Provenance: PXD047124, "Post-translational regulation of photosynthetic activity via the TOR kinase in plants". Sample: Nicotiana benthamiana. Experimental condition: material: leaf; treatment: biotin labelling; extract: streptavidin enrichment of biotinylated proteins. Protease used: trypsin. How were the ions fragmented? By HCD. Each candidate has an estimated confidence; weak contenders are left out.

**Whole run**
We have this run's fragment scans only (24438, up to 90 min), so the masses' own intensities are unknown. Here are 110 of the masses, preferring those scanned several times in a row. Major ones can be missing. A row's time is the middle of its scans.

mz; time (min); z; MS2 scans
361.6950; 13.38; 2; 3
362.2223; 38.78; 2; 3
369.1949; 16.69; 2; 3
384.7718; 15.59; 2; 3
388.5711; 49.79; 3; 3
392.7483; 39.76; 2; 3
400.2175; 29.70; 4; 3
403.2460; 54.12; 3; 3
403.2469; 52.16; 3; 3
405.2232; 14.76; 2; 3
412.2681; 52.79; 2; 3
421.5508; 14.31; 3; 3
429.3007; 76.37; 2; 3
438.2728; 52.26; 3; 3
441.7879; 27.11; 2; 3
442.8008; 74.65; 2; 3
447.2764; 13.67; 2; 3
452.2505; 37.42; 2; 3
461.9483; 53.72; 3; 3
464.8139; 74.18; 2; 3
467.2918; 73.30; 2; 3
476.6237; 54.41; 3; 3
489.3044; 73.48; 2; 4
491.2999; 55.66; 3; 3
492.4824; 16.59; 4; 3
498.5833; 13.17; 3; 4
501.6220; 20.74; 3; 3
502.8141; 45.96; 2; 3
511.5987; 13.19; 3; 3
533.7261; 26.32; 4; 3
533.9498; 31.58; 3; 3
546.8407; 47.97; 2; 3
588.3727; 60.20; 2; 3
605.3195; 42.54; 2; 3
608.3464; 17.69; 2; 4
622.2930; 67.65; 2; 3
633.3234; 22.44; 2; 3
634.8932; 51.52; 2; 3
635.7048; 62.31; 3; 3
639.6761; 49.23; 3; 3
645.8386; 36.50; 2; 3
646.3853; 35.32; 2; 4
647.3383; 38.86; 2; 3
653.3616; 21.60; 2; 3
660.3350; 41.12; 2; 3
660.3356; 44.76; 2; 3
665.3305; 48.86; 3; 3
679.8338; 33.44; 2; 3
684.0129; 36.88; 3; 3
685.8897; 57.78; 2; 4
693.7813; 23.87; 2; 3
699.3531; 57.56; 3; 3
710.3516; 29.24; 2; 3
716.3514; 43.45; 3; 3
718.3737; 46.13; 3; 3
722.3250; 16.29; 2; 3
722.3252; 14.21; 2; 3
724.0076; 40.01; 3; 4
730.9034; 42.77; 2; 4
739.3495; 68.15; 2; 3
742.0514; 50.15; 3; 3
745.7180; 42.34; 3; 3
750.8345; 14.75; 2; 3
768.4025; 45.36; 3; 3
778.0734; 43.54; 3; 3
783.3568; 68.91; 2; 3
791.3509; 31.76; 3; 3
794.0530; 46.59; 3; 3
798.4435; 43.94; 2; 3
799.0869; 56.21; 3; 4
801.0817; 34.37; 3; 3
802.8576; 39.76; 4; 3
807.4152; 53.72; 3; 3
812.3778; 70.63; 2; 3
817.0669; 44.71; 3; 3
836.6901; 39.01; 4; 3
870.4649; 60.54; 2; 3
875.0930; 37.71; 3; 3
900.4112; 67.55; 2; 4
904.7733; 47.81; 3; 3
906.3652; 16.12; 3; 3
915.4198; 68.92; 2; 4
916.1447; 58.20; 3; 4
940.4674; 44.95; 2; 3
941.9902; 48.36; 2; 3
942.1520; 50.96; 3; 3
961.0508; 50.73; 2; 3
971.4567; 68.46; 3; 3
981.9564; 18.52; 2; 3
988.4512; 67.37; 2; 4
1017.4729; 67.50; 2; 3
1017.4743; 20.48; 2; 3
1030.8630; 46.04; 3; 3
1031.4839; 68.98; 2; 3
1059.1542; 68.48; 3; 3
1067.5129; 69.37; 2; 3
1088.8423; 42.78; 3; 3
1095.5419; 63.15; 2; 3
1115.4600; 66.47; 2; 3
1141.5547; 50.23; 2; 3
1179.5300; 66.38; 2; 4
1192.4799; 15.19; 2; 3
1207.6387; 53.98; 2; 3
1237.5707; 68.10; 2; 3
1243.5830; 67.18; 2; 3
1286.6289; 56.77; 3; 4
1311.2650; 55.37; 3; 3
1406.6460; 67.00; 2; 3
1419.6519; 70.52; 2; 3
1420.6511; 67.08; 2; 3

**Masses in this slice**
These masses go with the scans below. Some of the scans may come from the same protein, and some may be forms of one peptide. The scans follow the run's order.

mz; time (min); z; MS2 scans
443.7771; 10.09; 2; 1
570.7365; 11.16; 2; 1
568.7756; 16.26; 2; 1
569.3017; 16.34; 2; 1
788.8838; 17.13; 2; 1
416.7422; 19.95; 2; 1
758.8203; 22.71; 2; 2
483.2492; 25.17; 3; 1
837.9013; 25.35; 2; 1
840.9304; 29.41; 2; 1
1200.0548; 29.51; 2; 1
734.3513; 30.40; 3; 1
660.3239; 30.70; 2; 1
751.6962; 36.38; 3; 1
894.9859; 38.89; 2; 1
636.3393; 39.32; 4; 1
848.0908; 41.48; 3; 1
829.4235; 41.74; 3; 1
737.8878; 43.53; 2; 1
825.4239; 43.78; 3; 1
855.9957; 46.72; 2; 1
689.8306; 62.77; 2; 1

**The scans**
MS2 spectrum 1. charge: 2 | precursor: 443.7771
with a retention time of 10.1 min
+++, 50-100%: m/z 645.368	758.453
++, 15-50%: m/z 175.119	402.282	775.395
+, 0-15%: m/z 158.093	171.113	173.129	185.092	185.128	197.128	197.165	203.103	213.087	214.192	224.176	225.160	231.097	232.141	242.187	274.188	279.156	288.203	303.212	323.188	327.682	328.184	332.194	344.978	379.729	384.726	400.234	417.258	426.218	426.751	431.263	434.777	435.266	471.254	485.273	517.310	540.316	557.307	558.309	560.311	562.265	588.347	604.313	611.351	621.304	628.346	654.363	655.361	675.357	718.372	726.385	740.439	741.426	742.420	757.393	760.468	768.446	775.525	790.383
Possible sequences: {"KLGADKVR": 0.99}
From: Bifunctional ligase/repressor BirA (birA, P06709, Escherichia coli), a common contaminant
Peaks accounted for:
175.119  y1
274.188  y2
402.282  y3
517.310  y4
588.347  y5
645.368  y6
323.188  y6(2+)
758.453  y7
379.729  y7(2+)
242.187  b2
485.273  b5
158.093  y1-NH3
628.346  y6-NH3
740.439  y7-H2O
741.426  y7-NH3
224.176  b2-H2O
225.160  b2-NH3
214.192  a2
434.777  precursor-H2O(2+)
435.266  precursor-NH3(2+)
Another precursor seems to contribute: IGGTEVGQK [z=2] - b2 171.113, y3 332.194, y4 431.263, y7 718.372, y8 775.395

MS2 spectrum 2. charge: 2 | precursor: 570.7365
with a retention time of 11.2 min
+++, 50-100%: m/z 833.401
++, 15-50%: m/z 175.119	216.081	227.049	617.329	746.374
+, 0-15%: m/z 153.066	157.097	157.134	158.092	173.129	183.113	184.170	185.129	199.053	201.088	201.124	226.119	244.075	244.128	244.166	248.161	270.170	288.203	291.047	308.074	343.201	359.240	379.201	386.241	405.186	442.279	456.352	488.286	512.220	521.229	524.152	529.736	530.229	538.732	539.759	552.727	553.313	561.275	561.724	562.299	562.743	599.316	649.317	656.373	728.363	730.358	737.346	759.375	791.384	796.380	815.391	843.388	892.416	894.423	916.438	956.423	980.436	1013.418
Possible sequences: {"C[+57.0215]M[+15.9949]SEEEAIR": 0.99}
From: Catalase isozyme 1 (CAT-1, P49319, Nicotiana tabacum)
Peaks accounted for:
175.119  y1
288.203  y2
359.240  y3
488.286  y4
617.329  y5
746.374  y6
833.401  y7
980.436  y8
308.074  b2
524.152  b4
158.092  y1-NH3
599.316  y5-H2O
728.363  y6-H2O
815.391  y7-H2O
916.438  y8-CH4SO
244.075  b2-CH4SO
561.724  precursor-H2O(2+)
157.134  internal-AI-CO
185.129  internal-AI
201.088  internal-EA

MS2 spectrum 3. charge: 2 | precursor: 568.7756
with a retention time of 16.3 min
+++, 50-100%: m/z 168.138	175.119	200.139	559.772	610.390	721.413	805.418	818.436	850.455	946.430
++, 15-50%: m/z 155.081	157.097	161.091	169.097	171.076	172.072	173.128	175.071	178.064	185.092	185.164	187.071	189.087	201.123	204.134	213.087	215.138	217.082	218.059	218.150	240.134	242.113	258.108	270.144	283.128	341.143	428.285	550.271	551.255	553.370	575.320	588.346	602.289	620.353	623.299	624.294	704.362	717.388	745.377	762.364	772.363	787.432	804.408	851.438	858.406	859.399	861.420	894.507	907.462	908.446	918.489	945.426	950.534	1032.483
Possible sequences: {"NGNFEM[+15.9949]PLAK": 0.90}
From: Uncharacterized protein LOC104221976 (LOC104221976, A0A1U7WB37, Nicotiana sylvestris)
Peaks accounted for:
218.150  y2
428.285  y4
575.320  y5
704.362  y6
851.438  y7
172.072  b2
200.139  y2-H2O
201.123  y2-NH3
787.432  y7-CH4SO
559.772  precursor-H2O(2+)

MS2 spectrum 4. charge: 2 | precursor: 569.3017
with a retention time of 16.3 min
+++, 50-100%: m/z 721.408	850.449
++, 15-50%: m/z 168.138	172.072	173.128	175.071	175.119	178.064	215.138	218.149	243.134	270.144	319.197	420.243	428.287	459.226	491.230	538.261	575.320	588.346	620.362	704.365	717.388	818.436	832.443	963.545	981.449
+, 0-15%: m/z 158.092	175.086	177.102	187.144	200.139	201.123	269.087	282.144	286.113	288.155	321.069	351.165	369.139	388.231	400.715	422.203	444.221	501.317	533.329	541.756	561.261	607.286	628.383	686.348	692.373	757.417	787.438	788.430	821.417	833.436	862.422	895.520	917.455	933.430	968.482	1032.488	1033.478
Possible sequences: none found

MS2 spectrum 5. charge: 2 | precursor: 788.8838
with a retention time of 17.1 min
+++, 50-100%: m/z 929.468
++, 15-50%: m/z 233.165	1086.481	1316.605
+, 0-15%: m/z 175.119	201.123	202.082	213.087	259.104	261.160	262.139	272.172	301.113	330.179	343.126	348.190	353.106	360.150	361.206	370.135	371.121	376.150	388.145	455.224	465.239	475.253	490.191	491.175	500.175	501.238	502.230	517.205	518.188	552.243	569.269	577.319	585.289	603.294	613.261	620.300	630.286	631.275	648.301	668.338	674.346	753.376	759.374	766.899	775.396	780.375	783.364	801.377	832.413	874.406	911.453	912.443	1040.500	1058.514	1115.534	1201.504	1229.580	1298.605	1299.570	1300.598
Possible sequences: {"FLSNGEPGTAQNVDK": 0.99}
From: a variant or close relative of Peroxisomal membrane protein 11C (LOC104211187, A0A1U7UQX1, Nicotiana sylvestris)
Peaks accounted for:
262.139  y2
361.206  y3
475.253  y4
674.346  y6
775.396  y7
832.413  y8
929.468  y9
465.239  y9(2+)
1058.514  y10
1115.534  y11
1229.580  y12
1316.605  y13
261.160  b2
348.190  b3
648.301  b6
911.453  y9-H2O
912.443  y9-NH3
1040.500  y10-H2O
1299.570  y13-NH3
330.179  b3-H2O
502.230  b5-NH3
630.286  b6-H2O
631.275  b6-NH3
1298.605  b13-NH3
233.165  a2
620.300  a6
780.375  precursor-NH3(2+)
201.123  internal-LS
202.082  internal-SN
259.104  internal-SNG
301.113  internal-NGE
388.145  internal-SNGE
455.224  internal-PGTAQ
569.269  internal-PGTAQN

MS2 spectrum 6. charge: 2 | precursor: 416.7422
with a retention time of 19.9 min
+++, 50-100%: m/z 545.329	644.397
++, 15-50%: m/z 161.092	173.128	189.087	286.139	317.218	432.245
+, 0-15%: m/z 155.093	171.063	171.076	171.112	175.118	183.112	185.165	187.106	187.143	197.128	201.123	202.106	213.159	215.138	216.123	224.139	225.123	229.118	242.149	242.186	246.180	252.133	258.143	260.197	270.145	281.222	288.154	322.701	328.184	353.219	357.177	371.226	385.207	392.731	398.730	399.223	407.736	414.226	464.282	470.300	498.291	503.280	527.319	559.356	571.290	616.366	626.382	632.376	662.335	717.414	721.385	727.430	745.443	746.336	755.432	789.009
Possible sequences: {"STVLDGLK": 0.99}
From: Glycine cleavage system H protein (LOC104248742, A0A1U7YX88, Nicotiana sylvestris)
Peaks accounted for:
260.197  y2
317.218  y3
432.245  y4
545.329  y5
644.397  y6
322.701  y6(2+)
745.443  y7
189.087  b2
288.154  b3
242.186  y2-H2O
527.319  y5-H2O
626.382  y6-H2O
727.430  y7-H2O
171.076  b2-H2O
270.145  b3-H2O
161.092  a2
407.736  precursor-H2O(2+)
171.112  internal-GL
173.128  internal-TV-CO
183.112  internal-TV-H2O
185.165  internal-VL-CO
201.123  internal-TV
213.159  internal-VL
229.118  internal-LD
286.139  internal-LDG
328.184  internal-VLD
385.207  internal-VLDG
399.223  internal-LDGL

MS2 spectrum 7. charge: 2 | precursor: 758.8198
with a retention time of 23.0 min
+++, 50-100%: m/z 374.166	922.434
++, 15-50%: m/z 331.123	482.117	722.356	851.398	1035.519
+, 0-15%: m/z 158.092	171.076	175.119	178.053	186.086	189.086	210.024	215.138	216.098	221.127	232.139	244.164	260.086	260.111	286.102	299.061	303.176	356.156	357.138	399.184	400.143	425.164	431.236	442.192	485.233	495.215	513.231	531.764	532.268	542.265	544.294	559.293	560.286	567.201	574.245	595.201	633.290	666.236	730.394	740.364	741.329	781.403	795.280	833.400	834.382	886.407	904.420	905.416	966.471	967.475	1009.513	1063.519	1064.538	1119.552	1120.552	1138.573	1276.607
Possible sequences: {"SGDAC[+47.9847]IAEYQQAGR": 0.90}
From: Bifunctional ligase/repressor BirA (birA, P06709, Escherichia coli), a common contaminant
Peaks accounted for:
175.119  y1
232.139  y2
303.176  y3
431.236  y4
559.293  y5
722.356  y6
851.398  y7
922.434  y8
1035.519  y9
260.086  b3
331.123  b4
482.117  b5
595.201  b6
666.236  b7
795.280  b8
158.092  y1-NH3
542.265  y5-NH3
904.420  y8-H2O
905.416  y8-NH3
567.201  a6

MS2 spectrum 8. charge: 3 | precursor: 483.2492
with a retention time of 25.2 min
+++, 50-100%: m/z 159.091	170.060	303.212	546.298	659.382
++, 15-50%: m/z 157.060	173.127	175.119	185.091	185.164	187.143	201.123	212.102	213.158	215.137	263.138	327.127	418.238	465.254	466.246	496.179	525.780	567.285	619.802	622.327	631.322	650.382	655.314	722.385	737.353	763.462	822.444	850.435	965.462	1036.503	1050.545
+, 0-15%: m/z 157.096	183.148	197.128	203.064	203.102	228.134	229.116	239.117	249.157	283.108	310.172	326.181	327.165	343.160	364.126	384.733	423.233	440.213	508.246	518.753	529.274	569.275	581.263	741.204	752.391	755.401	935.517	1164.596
Possible sequences: {"WPNDLYLQDRK": 0.99}
From: Bifunctional ligase/repressor BirA (birA, P06709, Escherichia coli), a common contaminant
Peaks accounted for:
303.212  y2
418.238  y3
546.298  y4
659.382  y5
822.444  y6
935.517  y7
1050.545  y8
525.780  y8(2+)
1164.596  y9
631.322  y10(2+)
529.274  y4-NH3
622.327  y10-H2O(2+)
496.179  b4-NH3
327.127  internal-PND
343.160  internal-NDL
440.213  internal-PNDL
159.091  immonium W

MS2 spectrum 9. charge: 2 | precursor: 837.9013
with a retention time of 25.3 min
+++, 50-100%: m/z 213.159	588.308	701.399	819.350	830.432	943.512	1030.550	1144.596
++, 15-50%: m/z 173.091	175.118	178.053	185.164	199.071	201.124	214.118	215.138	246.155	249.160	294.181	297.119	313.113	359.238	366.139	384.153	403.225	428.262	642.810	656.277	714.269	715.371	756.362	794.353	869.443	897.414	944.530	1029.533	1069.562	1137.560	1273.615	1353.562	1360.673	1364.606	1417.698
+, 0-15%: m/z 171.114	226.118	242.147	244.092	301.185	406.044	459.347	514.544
Possible sequences: {"EAGGSENSLEINDLAR": 0.99}
From: Cysteine proteinase inhibitor (LOC104212132, A0A1U7VCT3, Nicotiana sylvestris)
Peaks accounted for:
175.118  y1
246.155  y2
359.238  y3
588.308  y5
701.399  y6
830.432  y7
943.512  y8
1030.550  y9
1144.596  y10
1273.615  y11
1360.673  y12
1417.698  y13
297.119  b4-H2O
384.153  b5-H2O
714.269  b8-H2O
173.091  a2
201.124  internal-SL
244.092  internal-EN

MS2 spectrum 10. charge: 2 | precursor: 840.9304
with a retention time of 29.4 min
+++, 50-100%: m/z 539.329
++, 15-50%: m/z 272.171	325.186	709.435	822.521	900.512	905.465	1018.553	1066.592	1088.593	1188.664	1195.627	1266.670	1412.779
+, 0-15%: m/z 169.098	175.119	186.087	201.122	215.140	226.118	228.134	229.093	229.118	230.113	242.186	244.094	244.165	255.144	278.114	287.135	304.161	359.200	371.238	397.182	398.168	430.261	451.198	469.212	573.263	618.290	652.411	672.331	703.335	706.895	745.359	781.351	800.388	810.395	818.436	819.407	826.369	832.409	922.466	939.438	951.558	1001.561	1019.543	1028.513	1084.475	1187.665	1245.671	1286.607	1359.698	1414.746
Possible sequences: {"ANTQAEDELGLPAVPR": 0.99}
From: Charged multivesicular body protein 5-like (LOC104245054, A0A1U7Y457, Nicotiana sylvestris)
Peaks accounted for:
175.119  y1
272.171  y2
371.238  y3
539.329  y5
652.411  y6
709.435  y7
822.521  y8
951.558  y9
1066.592  y10
1195.627  y11
1266.670  y12
186.087  b2
287.135  b3
255.144  y2-NH3
397.182  b4-H2O
398.168  b4-NH3
832.409  precursor-NH3(2+)
169.098  internal-PA
230.113  internal-TQ

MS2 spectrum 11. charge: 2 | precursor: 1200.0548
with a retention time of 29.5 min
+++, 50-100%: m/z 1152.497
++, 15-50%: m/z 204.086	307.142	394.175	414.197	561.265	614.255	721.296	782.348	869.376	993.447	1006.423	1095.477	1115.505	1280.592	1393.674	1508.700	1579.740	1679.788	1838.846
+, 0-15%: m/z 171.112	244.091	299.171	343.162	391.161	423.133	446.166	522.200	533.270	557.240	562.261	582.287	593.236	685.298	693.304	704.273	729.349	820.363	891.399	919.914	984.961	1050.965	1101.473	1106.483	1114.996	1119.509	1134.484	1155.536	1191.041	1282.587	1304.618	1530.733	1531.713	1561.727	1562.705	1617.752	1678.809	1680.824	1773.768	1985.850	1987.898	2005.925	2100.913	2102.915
Possible sequences: {"AVQDFC[+57.0215]VADLKGPESPAGYSC[+57.0215]K": 0.99}
From: Germin-like protein (LOC104212873, A0A1U7VE07, Nicotiana sylvestris)
Peaks accounted for:
307.142  y2
394.175  y3
557.240  y4
614.255  y5
685.298  y6
782.348  y7
869.376  y8
1095.477  y10
1152.497  y11
1280.592  y12
1393.674  y13
1508.700  y14
1579.740  y15
1678.809  y16
1838.846  y17
919.914  y17(2+)
993.447  y18(2+)
2100.913  y19
1050.965  y19(2+)
1114.996  y20(2+)
171.112  b2
299.171  b3
414.197  b4
561.265  b5
721.296  b6
820.363  b7
891.399  b8
1006.423  b9
1119.509  b10
1304.618  b12
1530.733  b14
1617.752  b15
2005.925  b19
1134.484  y11-H2O
1561.727  y15-H2O
1562.705  y15-NH3
1106.483  y20-NH3(2+)
1155.536  y21-H2O(2+)
704.273  b6-NH3
1987.898  b19-H2O
533.270  a5
693.304  a6
1191.041  precursor-H2O(2+)
244.091  internal-QD
343.162  internal-VQD
391.161  internal-QDF
423.133  internal-DFC[+57.0215]
446.166  internal-C[+57.0215]VAD
522.200  internal-DFC[+57.0215]V
1115.505  y20(2+)+i

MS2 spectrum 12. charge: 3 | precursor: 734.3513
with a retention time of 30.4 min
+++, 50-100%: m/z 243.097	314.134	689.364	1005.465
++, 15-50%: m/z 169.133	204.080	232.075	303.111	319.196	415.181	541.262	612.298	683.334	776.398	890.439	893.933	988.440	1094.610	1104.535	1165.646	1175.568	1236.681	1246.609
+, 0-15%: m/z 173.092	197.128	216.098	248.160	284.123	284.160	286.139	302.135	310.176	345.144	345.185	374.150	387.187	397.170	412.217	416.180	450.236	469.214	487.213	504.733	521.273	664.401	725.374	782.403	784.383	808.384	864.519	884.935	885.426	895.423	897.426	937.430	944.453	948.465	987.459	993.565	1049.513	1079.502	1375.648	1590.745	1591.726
Possible sequences: unknown

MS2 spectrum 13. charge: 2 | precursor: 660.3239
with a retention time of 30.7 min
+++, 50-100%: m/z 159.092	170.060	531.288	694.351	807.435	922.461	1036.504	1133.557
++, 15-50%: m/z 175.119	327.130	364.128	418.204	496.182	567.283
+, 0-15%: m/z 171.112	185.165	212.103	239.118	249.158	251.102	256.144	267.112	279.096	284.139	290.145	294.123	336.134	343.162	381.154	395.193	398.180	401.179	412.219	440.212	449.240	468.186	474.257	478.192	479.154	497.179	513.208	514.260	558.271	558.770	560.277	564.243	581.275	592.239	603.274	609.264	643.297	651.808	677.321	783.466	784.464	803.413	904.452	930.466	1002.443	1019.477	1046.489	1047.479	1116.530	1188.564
Compared with scan 8, the neutral mass is about 128.09 Da lighter. Moved by the same mass: scan 8's y2 to 175.119 (y1 here), y3 to 290.145 (y2 here), y4 to 418.204 (y3 here), y5 to 531.288 (y4 here), y6 to 694.351 (y5 here).
Possible sequences: {"WPNDLYLQDR": 0.99}
From: Bifunctional ligase/repressor BirA (birA, P06709, Escherichia coli), a common contaminant
Peaks accounted for:
175.119  y1
290.145  y2
418.204  y3
531.288  y4
694.351  y5
807.435  y6
922.461  y7
1036.504  y8
1133.557  y9
567.283  y9(2+)
284.139  b2
398.180  b3
513.208  b4
401.179  y3-NH3
514.260  y4-NH3
677.321  y5-NH3
904.452  y7-H2O
1019.477  y8-NH3
1116.530  y9-NH3
558.271  y9-H2O(2+)
558.770  y9-NH3(2+)
381.154  b3-NH3
496.182  b4-NH3
609.264  b5-NH3
256.144  a2
651.808  precursor-NH3(2+)
212.103  internal-PN
327.130  internal-PND
343.162  internal-NDL
440.212  internal-PNDL
603.274  internal-PNDLY
159.092  immonium W

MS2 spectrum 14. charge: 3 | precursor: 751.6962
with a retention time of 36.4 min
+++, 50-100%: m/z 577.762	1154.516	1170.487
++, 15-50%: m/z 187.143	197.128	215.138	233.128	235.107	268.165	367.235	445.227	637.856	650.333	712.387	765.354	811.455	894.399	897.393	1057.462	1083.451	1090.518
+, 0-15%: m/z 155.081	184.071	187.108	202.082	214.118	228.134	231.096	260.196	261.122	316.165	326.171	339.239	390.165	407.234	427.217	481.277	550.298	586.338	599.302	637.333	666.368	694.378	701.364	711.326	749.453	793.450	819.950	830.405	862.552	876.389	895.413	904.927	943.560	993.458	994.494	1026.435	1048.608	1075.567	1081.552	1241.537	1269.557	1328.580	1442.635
Possible sequences: {"LTETPGLVNSSPYEDGWM[+15.9949]IK": 0.99}
From: Glycine cleavage system H protein (LOC104248742, A0A1U7YX88, Nicotiana sylvestris)
Peaks accounted for:
260.196  y2
407.234  y3
650.333  y5
765.354  y6
894.399  y7
1057.462  y8
1154.516  y9
577.762  y9(2+)
1241.537  y10
1328.580  y11
1442.635  y12
904.927  y16(2+)
215.138  b2
445.227  b4
599.302  b6
712.387  b7
811.455  b8
701.364  y6-CH4SO
830.405  y7-CH4SO
876.389  y7-H2O
993.458  y8-CH4SO
1090.518  y9-CH4SO
197.128  b2-H2O
326.171  b3-H2O
427.217  b4-H2O
694.378  b7-H2O
793.450  b8-H2O
1081.552  b11-H2O
187.143  a2
155.081  internal-PG
184.071  internal-NS-H2O
202.082  internal-NS
214.118  internal-VN
231.096  internal-TE
233.128  internal-PY-CO
261.122  internal-PY
268.165  internal-PGL
367.235  internal-PGLV
390.165  internal-PYE
481.277  internal-PGLVN
Another precursor seems to contribute: FSVSGEGEGDATYGK [z=2] - b2 235.107, y7 711.326, y9 897.393, y10 1026.435, y11 1083.451, y12 1170.487, y13 1269.557

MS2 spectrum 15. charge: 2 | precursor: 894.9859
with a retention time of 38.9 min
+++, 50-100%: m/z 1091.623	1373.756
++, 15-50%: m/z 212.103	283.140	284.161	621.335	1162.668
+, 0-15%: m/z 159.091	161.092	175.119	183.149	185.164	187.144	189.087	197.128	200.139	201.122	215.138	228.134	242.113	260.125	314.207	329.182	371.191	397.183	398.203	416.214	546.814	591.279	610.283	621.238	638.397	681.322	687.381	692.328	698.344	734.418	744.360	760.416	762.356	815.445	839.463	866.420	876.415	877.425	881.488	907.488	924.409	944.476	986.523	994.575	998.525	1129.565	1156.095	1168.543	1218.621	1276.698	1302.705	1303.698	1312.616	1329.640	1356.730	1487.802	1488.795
Possible sequences: {"STLNPNAPLFIPSYVR": 0.99}
From: Protein EARLY RESPONSIVE TO DEHYDRATION 15 isoform X1 (LOC104249602, A0A1U7YYY6, Nicotiana sylvestris)
Peaks accounted for:
175.119  y1
621.335  y5
734.418  y6
881.488  y7
994.575  y8
1091.623  y9
1162.668  y10
1276.698  y11
1373.756  y12
687.381  y12(2+)
1487.802  y13
189.087  b2
416.214  b4
698.344  b7
1356.730  y12-NH3
284.161  b3-H2O
398.203  b4-H2O
610.283  b6-NH3
681.322  b7-NH3
161.092  a2
187.144  internal-TL-CO
197.128  internal-TL-H2O
200.139  internal-LN-CO
212.103  internal-NP
215.138  internal-TL
228.134  internal-LN
283.140  internal-PNA
329.182  internal-TLN
397.183  internal-NPNA
1488.795  y13+i

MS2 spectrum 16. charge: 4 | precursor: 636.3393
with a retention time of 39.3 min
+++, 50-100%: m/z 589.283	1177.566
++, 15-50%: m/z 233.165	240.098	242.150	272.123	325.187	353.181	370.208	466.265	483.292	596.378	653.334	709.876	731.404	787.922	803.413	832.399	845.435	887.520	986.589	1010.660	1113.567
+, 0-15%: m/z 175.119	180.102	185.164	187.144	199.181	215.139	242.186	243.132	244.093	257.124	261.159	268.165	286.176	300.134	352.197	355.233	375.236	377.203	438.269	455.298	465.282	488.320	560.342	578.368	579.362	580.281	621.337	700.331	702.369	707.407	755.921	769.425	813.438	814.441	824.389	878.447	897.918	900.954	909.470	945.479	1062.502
Possible sequences: {"QGALLLEQ[+0.9840]DGIIKPWM[+15.9949]GGEISLR via the M+1 peak": 0.70, "QGALLLEQDGIIKPWM[+15.9949]GGEISLR via the M+2 peak": 0.20}
The 1 Da shift has two readings: isotope or deamidation.
From: Bifunctional ligase/repressor BirA (birA, P06709, Escherichia coli), a common contaminant
Peaks accounted for under the best match:
175.119  y1
375.236  y3
488.320  y4
731.404  y7
878.447  y8
257.124  b3
370.208  b4
483.292  b5
596.378  b6
814.441  y8-CH4SO
240.098  b3-NH3
352.197  b4-H2O
353.181  b4-NH3
465.282  b5-H2O
466.265  b5-NH3
578.368  b6-H2O
707.407  b7-H2O
455.298  a5
242.150  internal-GAL
244.093  internal-GGE
355.233  internal-GALL

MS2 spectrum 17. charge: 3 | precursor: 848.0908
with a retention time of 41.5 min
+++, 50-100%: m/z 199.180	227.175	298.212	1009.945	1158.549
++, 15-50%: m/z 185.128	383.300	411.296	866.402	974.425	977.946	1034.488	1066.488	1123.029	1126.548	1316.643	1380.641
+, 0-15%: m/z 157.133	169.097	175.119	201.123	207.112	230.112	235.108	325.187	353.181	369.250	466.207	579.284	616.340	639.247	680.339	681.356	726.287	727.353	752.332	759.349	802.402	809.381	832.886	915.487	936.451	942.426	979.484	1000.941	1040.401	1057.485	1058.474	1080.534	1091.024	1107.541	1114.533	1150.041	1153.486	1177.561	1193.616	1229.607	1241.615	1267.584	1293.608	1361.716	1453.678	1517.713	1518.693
Possible sequences: {"LIALLAN[-17.0265]GEFHSGEQLGETLGM[+15.9949]SR": 0.70, "none of these": 0.30}
From: Bifunctional ligase/repressor BirA (birA, P06709, Escherichia coli), a common contaminant, if the peptide is right
Peaks accounted for:
175.119  y1
466.207  y4
680.339  y6
809.381  y7
866.402  y8
979.484  y9
1107.541  y10
1293.608  y12
1380.641  y13
759.349  y14(2+)
832.886  y15(2+)
974.425  y18(2+)
1009.945  y19(2+)
1066.488  y20(2+)
1123.029  y21(2+)
1158.549  y22(2+)
227.175  b2
298.212  b3
411.296  b4
616.340  y6-CH4SO
802.402  y8-CH4SO
915.487  y9-CH4SO
1229.607  y12-CH4SO
1316.643  y13-CH4SO
727.353  y14-CH4SO(2+)
942.426  y18-CH4SO(2+)
977.946  y19-CH4SO(2+)
1000.941  y19-H2O(2+)
1034.488  y20-CH4SO(2+)
1057.485  y20-H2O(2+)
1091.024  y21-CH4SO(2+)
1126.548  y22-CH4SO(2+)
1150.041  y22-NH3(2+)
199.180  a2
383.300  a4
157.133  internal-IA-CO
185.128  internal-IA
369.250  internal-ALLA

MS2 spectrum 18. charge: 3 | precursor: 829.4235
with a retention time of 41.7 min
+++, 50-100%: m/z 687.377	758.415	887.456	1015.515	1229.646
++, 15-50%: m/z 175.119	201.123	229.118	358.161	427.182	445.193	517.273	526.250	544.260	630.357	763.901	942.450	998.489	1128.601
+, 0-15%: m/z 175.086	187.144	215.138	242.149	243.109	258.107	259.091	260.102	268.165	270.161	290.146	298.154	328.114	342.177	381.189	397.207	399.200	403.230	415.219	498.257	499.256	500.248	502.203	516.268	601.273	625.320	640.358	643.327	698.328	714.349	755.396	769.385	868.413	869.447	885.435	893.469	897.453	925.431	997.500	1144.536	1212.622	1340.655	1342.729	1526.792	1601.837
Possible sequences: {"VEESVVNQGW[+15.9949]ITLQEAGINLDR": 0.90}
From: Bifunctional ligase/repressor BirA (birA, P06709, Escherichia coli), a common contaminant
Peaks accounted for:
175.119  y1
290.146  y2
403.230  y3
517.273  y4
630.357  y5
687.377  y6
758.415  y7
887.456  y8
1015.515  y9
1128.601  y10
1229.646  y11
1342.729  y12
1601.837  y14
229.118  b2
358.161  b3
445.193  b4
544.260  b5
643.327  b6
885.435  b8
942.450  b9
1144.536  b10
499.256  y4-H2O
500.248  y4-NH3
869.447  y8-H2O
997.500  y9-H2O
998.489  y9-NH3
1212.622  y11-NH3
1526.792  y13-H2O
763.901  y13-H2O(2+)
427.182  b4-H2O
526.250  b5-H2O
625.320  b6-H2O
925.431  b9-NH3
1340.655  b12-H2O
201.123  a2
516.268  a5
187.144  internal-IT-CO
215.138  internal-IT
242.149  internal-LQ
243.109  internal-NQ
258.107  internal-QE
259.091  internal-EE
260.102  internal-GW[+15.9949]
342.177  internal-VNQ
399.200  internal-VNQG
415.219  internal-ESVV
502.203  internal-NQGW[+15.9949]

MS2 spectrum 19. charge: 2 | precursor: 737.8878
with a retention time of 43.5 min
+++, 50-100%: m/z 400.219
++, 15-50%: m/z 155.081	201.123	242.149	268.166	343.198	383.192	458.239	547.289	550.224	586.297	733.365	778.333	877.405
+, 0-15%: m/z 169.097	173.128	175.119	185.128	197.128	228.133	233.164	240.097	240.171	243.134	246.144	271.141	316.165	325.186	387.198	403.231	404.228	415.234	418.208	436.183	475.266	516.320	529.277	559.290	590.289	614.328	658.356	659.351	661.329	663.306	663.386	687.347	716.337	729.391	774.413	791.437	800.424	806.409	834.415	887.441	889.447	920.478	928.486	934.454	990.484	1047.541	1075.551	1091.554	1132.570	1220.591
Possible sequences: {"AAVTPAFAAQFPGLN": 0.99}
From: Germin-like protein (LOC104212873, A0A1U7VE07, Nicotiana sylvestris)
Peaks accounted for:
246.144  y2
400.219  y4
547.289  y5
1132.570  y11
242.149  b3
343.198  b4
658.356  b7
729.391  b8
800.424  b9
928.486  b10
1075.551  b11
228.133  y2-H2O
383.192  y4-NH3
325.186  b4-H2O
268.166  internal-PGL
271.141  internal-AAQ
316.165  internal-PAF
387.198  internal-PAFA
415.234  internal-FPGL
418.208  internal-FAAQ
458.239  internal-PAFAA
586.297  internal-PAFAAQ

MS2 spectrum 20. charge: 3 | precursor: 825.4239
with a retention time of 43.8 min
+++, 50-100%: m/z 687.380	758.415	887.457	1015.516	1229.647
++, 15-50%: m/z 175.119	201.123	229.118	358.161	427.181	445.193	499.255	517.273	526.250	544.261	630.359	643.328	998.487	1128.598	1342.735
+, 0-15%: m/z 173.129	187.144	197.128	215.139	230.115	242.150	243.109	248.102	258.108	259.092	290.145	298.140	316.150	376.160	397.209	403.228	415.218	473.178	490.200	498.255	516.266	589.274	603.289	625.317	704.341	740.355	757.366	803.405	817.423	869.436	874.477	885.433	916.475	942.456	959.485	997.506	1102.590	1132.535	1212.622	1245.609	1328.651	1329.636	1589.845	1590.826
Against scan 18, this peptide measures about 12.00 Da lighter. Recurring here: that scan's y5, y6, y7, y8, y9, y10, y11 and y12. Shifted by that mass: that scan's b10 to 1132.535, y14 to 1589.845.
Possible sequences: {"VEESVVNQGW[+3.9949]ITLQEAGINLDR": 0.90}
From: Bifunctional ligase/repressor BirA (birA, P06709, Escherichia coli), a common contaminant
Peaks accounted for:
175.119  y1
290.145  y2
403.228  y3
517.273  y4
630.359  y5
687.380  y6
758.415  y7
887.457  y8
1015.516  y9
1128.598  y10
1229.647  y11
1342.735  y12
1589.845  y14
916.475  y16(2+)
229.118  b2
358.161  b3
445.193  b4
544.261  b5
643.328  b6
757.366  b7
885.433  b8
942.456  b9
1132.535  b10
1245.609  b11
499.255  y4-H2O
869.436  y8-H2O
997.506  y9-H2O
998.487  y9-NH3
1212.622  y11-NH3
427.181  b4-H2O
526.250  b5-H2O
625.317  b6-H2O
740.355  b7-NH3
1328.651  b12-H2O
1329.636  b12-NH3
201.123  a2
516.266  a5
187.144  internal-IT-CO
197.128  internal-IT-H2O
215.139  internal-IT
230.115  internal-QE-CO
242.150  internal-LQ
243.109  internal-NQ
248.102  internal-GW[+3.9949]
258.108  internal-QE
259.092  internal-EE
298.140  internal-ESV-H2O
316.150  internal-ESV
376.160  internal-QGW[+3.9949]
415.218  internal-ESVV

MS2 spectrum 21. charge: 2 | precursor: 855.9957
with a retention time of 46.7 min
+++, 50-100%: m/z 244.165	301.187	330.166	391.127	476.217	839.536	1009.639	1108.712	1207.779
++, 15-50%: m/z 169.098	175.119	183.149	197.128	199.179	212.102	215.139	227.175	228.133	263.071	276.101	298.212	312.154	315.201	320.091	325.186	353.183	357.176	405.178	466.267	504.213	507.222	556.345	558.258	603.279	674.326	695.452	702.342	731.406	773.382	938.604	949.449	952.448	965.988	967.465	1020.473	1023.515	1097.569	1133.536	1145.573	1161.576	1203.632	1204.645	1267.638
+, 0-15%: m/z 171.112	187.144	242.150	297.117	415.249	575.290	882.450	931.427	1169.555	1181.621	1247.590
Possible sequences: {"AGM[+15.9949]DIVVAVGLLQLAPK": 0.99}
From: Peroxisomal membrane protein 11C (LOC104211187, A0A1U7UQX1, Nicotiana sylvestris)
Peaks accounted for:
244.165  y2
315.201  y3
556.345  y5
839.536  y8
938.604  y9
1009.639  y10
1108.712  y11
1207.779  y12
276.101  b3
391.127  b4
504.213  b5
603.279  b6
702.342  b7
773.382  b8
212.102  b3-CH4SO
476.217  a5
228.133  internal-AVG
320.091  internal-GM[+15.9949]D

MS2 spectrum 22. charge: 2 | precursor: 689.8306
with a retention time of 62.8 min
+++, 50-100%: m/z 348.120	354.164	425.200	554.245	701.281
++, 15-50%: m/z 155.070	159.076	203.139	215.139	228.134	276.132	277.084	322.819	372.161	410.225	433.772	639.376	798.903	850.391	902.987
Possible sequences: {"[-17.0265]-QELAEM[+15.9949]IFQSAL": 0.90}
From: Xylose isomerase (LOC104247486, A0A1U7YSL8, Nicotiana sylvestris)
Peaks accounted for:
203.139  y2
354.164  b3
425.200  b4
554.245  b5
701.281  b6
159.076  internal-SA
276.132  internal-FQ
277.084  internal-EM[+15.9949]
348.120  internal-AEM[+15.9949]

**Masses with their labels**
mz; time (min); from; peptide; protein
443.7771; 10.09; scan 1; KLGADKVR; birA of Escherichia coli, a contaminant
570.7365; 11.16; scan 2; C[+57.0215]M[+15.9949]SEEEAIR; CAT-1
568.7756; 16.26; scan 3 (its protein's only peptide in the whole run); NGNFEM[+15.9949]PLAK; Uncharacterized protein LOC104221976 (A0A1U7WB37) (rests on one peptide)
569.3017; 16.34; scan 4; unassigned; -
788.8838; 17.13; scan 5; FLSNGEPGTAQNVDK; a variant or close relative of Peroxisomal membrane protein 11C (A0A1U7UQX1)
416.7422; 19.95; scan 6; STVLDGLK; Glycine cleavage system H protein (A0A1U7YX88)
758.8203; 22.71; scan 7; SGDAC[+47.9847]IAEYQQAGR; birA of Escherichia coli, a contaminant
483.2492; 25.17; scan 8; WPNDLYLQDRK; birA of Escherichia coli, a contaminant
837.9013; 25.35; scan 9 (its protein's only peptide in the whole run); EAGGSENSLEINDLAR; Cysteine proteinase inhibitor (A0A1U7VCT3) (rests on one peptide)
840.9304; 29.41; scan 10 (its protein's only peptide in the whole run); ANTQAEDELGLPAVPR; Charged multivesicular body protein 5-like (A0A1U7Y457) (rests on one peptide)
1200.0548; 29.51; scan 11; AVQDFC[+57.0215]VADLKGPESPAGYSC[+57.0215]K; Germin-like protein (A0A1U7VE07)
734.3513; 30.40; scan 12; unassigned; -
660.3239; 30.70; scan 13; WPNDLYLQDR; birA of Escherichia coli, a contaminant
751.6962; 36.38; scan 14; LTETPGLVNSSPYEDGWM[+15.9949]IK; Glycine cleavage system H protein (A0A1U7YX88)
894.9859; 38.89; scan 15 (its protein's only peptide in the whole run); STLNPNAPLFIPSYVR; Protein EARLY RESPONSIVE TO DEHYDRATION 15 isoform X1 (A0A1U7YYY6) (rests on one peptide)
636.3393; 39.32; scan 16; QGALLLEQ[+0.9840]DGIIKPWM[+15.9949]GGEISLR via the M+1 peak (uncertain); birA of Escherichia coli, a contaminant
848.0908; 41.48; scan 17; LIALLAN[-17.0265]GEFHSGEQLGETLGM[+15.9949]SR (uncertain); birA of Escherichia coli, a contaminant, if the peptide is right
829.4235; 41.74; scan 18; VEESVVNQGW[+15.9949]ITLQEAGINLDR; birA of Escherichia coli, a contaminant
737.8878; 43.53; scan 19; AAVTPAFAAQFPGLN; Germin-like protein (A0A1U7VE07)
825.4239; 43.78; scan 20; VEESVVNQGW[+3.9949]ITLQEAGINLDR; birA of Escherichia coli, a contaminant
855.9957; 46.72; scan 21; AGM[+15.9949]DIVVAVGLLQLAPK; Peroxisomal membrane protein 11C (A0A1U7UQX1)
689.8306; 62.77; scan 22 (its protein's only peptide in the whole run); [-17.0265]-QELAEM[+15.9949]IFQSAL; Xylose isomerase (A0A1U7YSL8) (rests on one peptide)

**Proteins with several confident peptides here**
- Scans 1, 7, 8, 13, 16, 18 and 20: 6 peptides of Bifunctional ligase/repressor BirA (birA, P06709, Escherichia coli), a common contaminant. These scans cover residues 103-116, 163-170, 173-183, 214-235 and 295-317 of its 321 residues. Scan 17 may belong here too.
- Scans 5 and 21: 2 peptides of Peroxisomal membrane protein 11C (LOC104211187, A0A1U7UQX1, Nicotiana sylvestris) or of its close relatives.
- Scans 6 and 14: 2 peptides of Glycine cleavage system H protein (LOC104248742, A0A1U7YX88, Nicotiana sylvestris). These scans cover residues 33-40 and 115-134 of its 162 residues.
- Scans 11 and 19: 2 peptides of Germin-like protein (LOC104212873, A0A1U7VE07, Nicotiana sylvestris). These scans cover residues 18-39 and 66-80 of its 208 residues.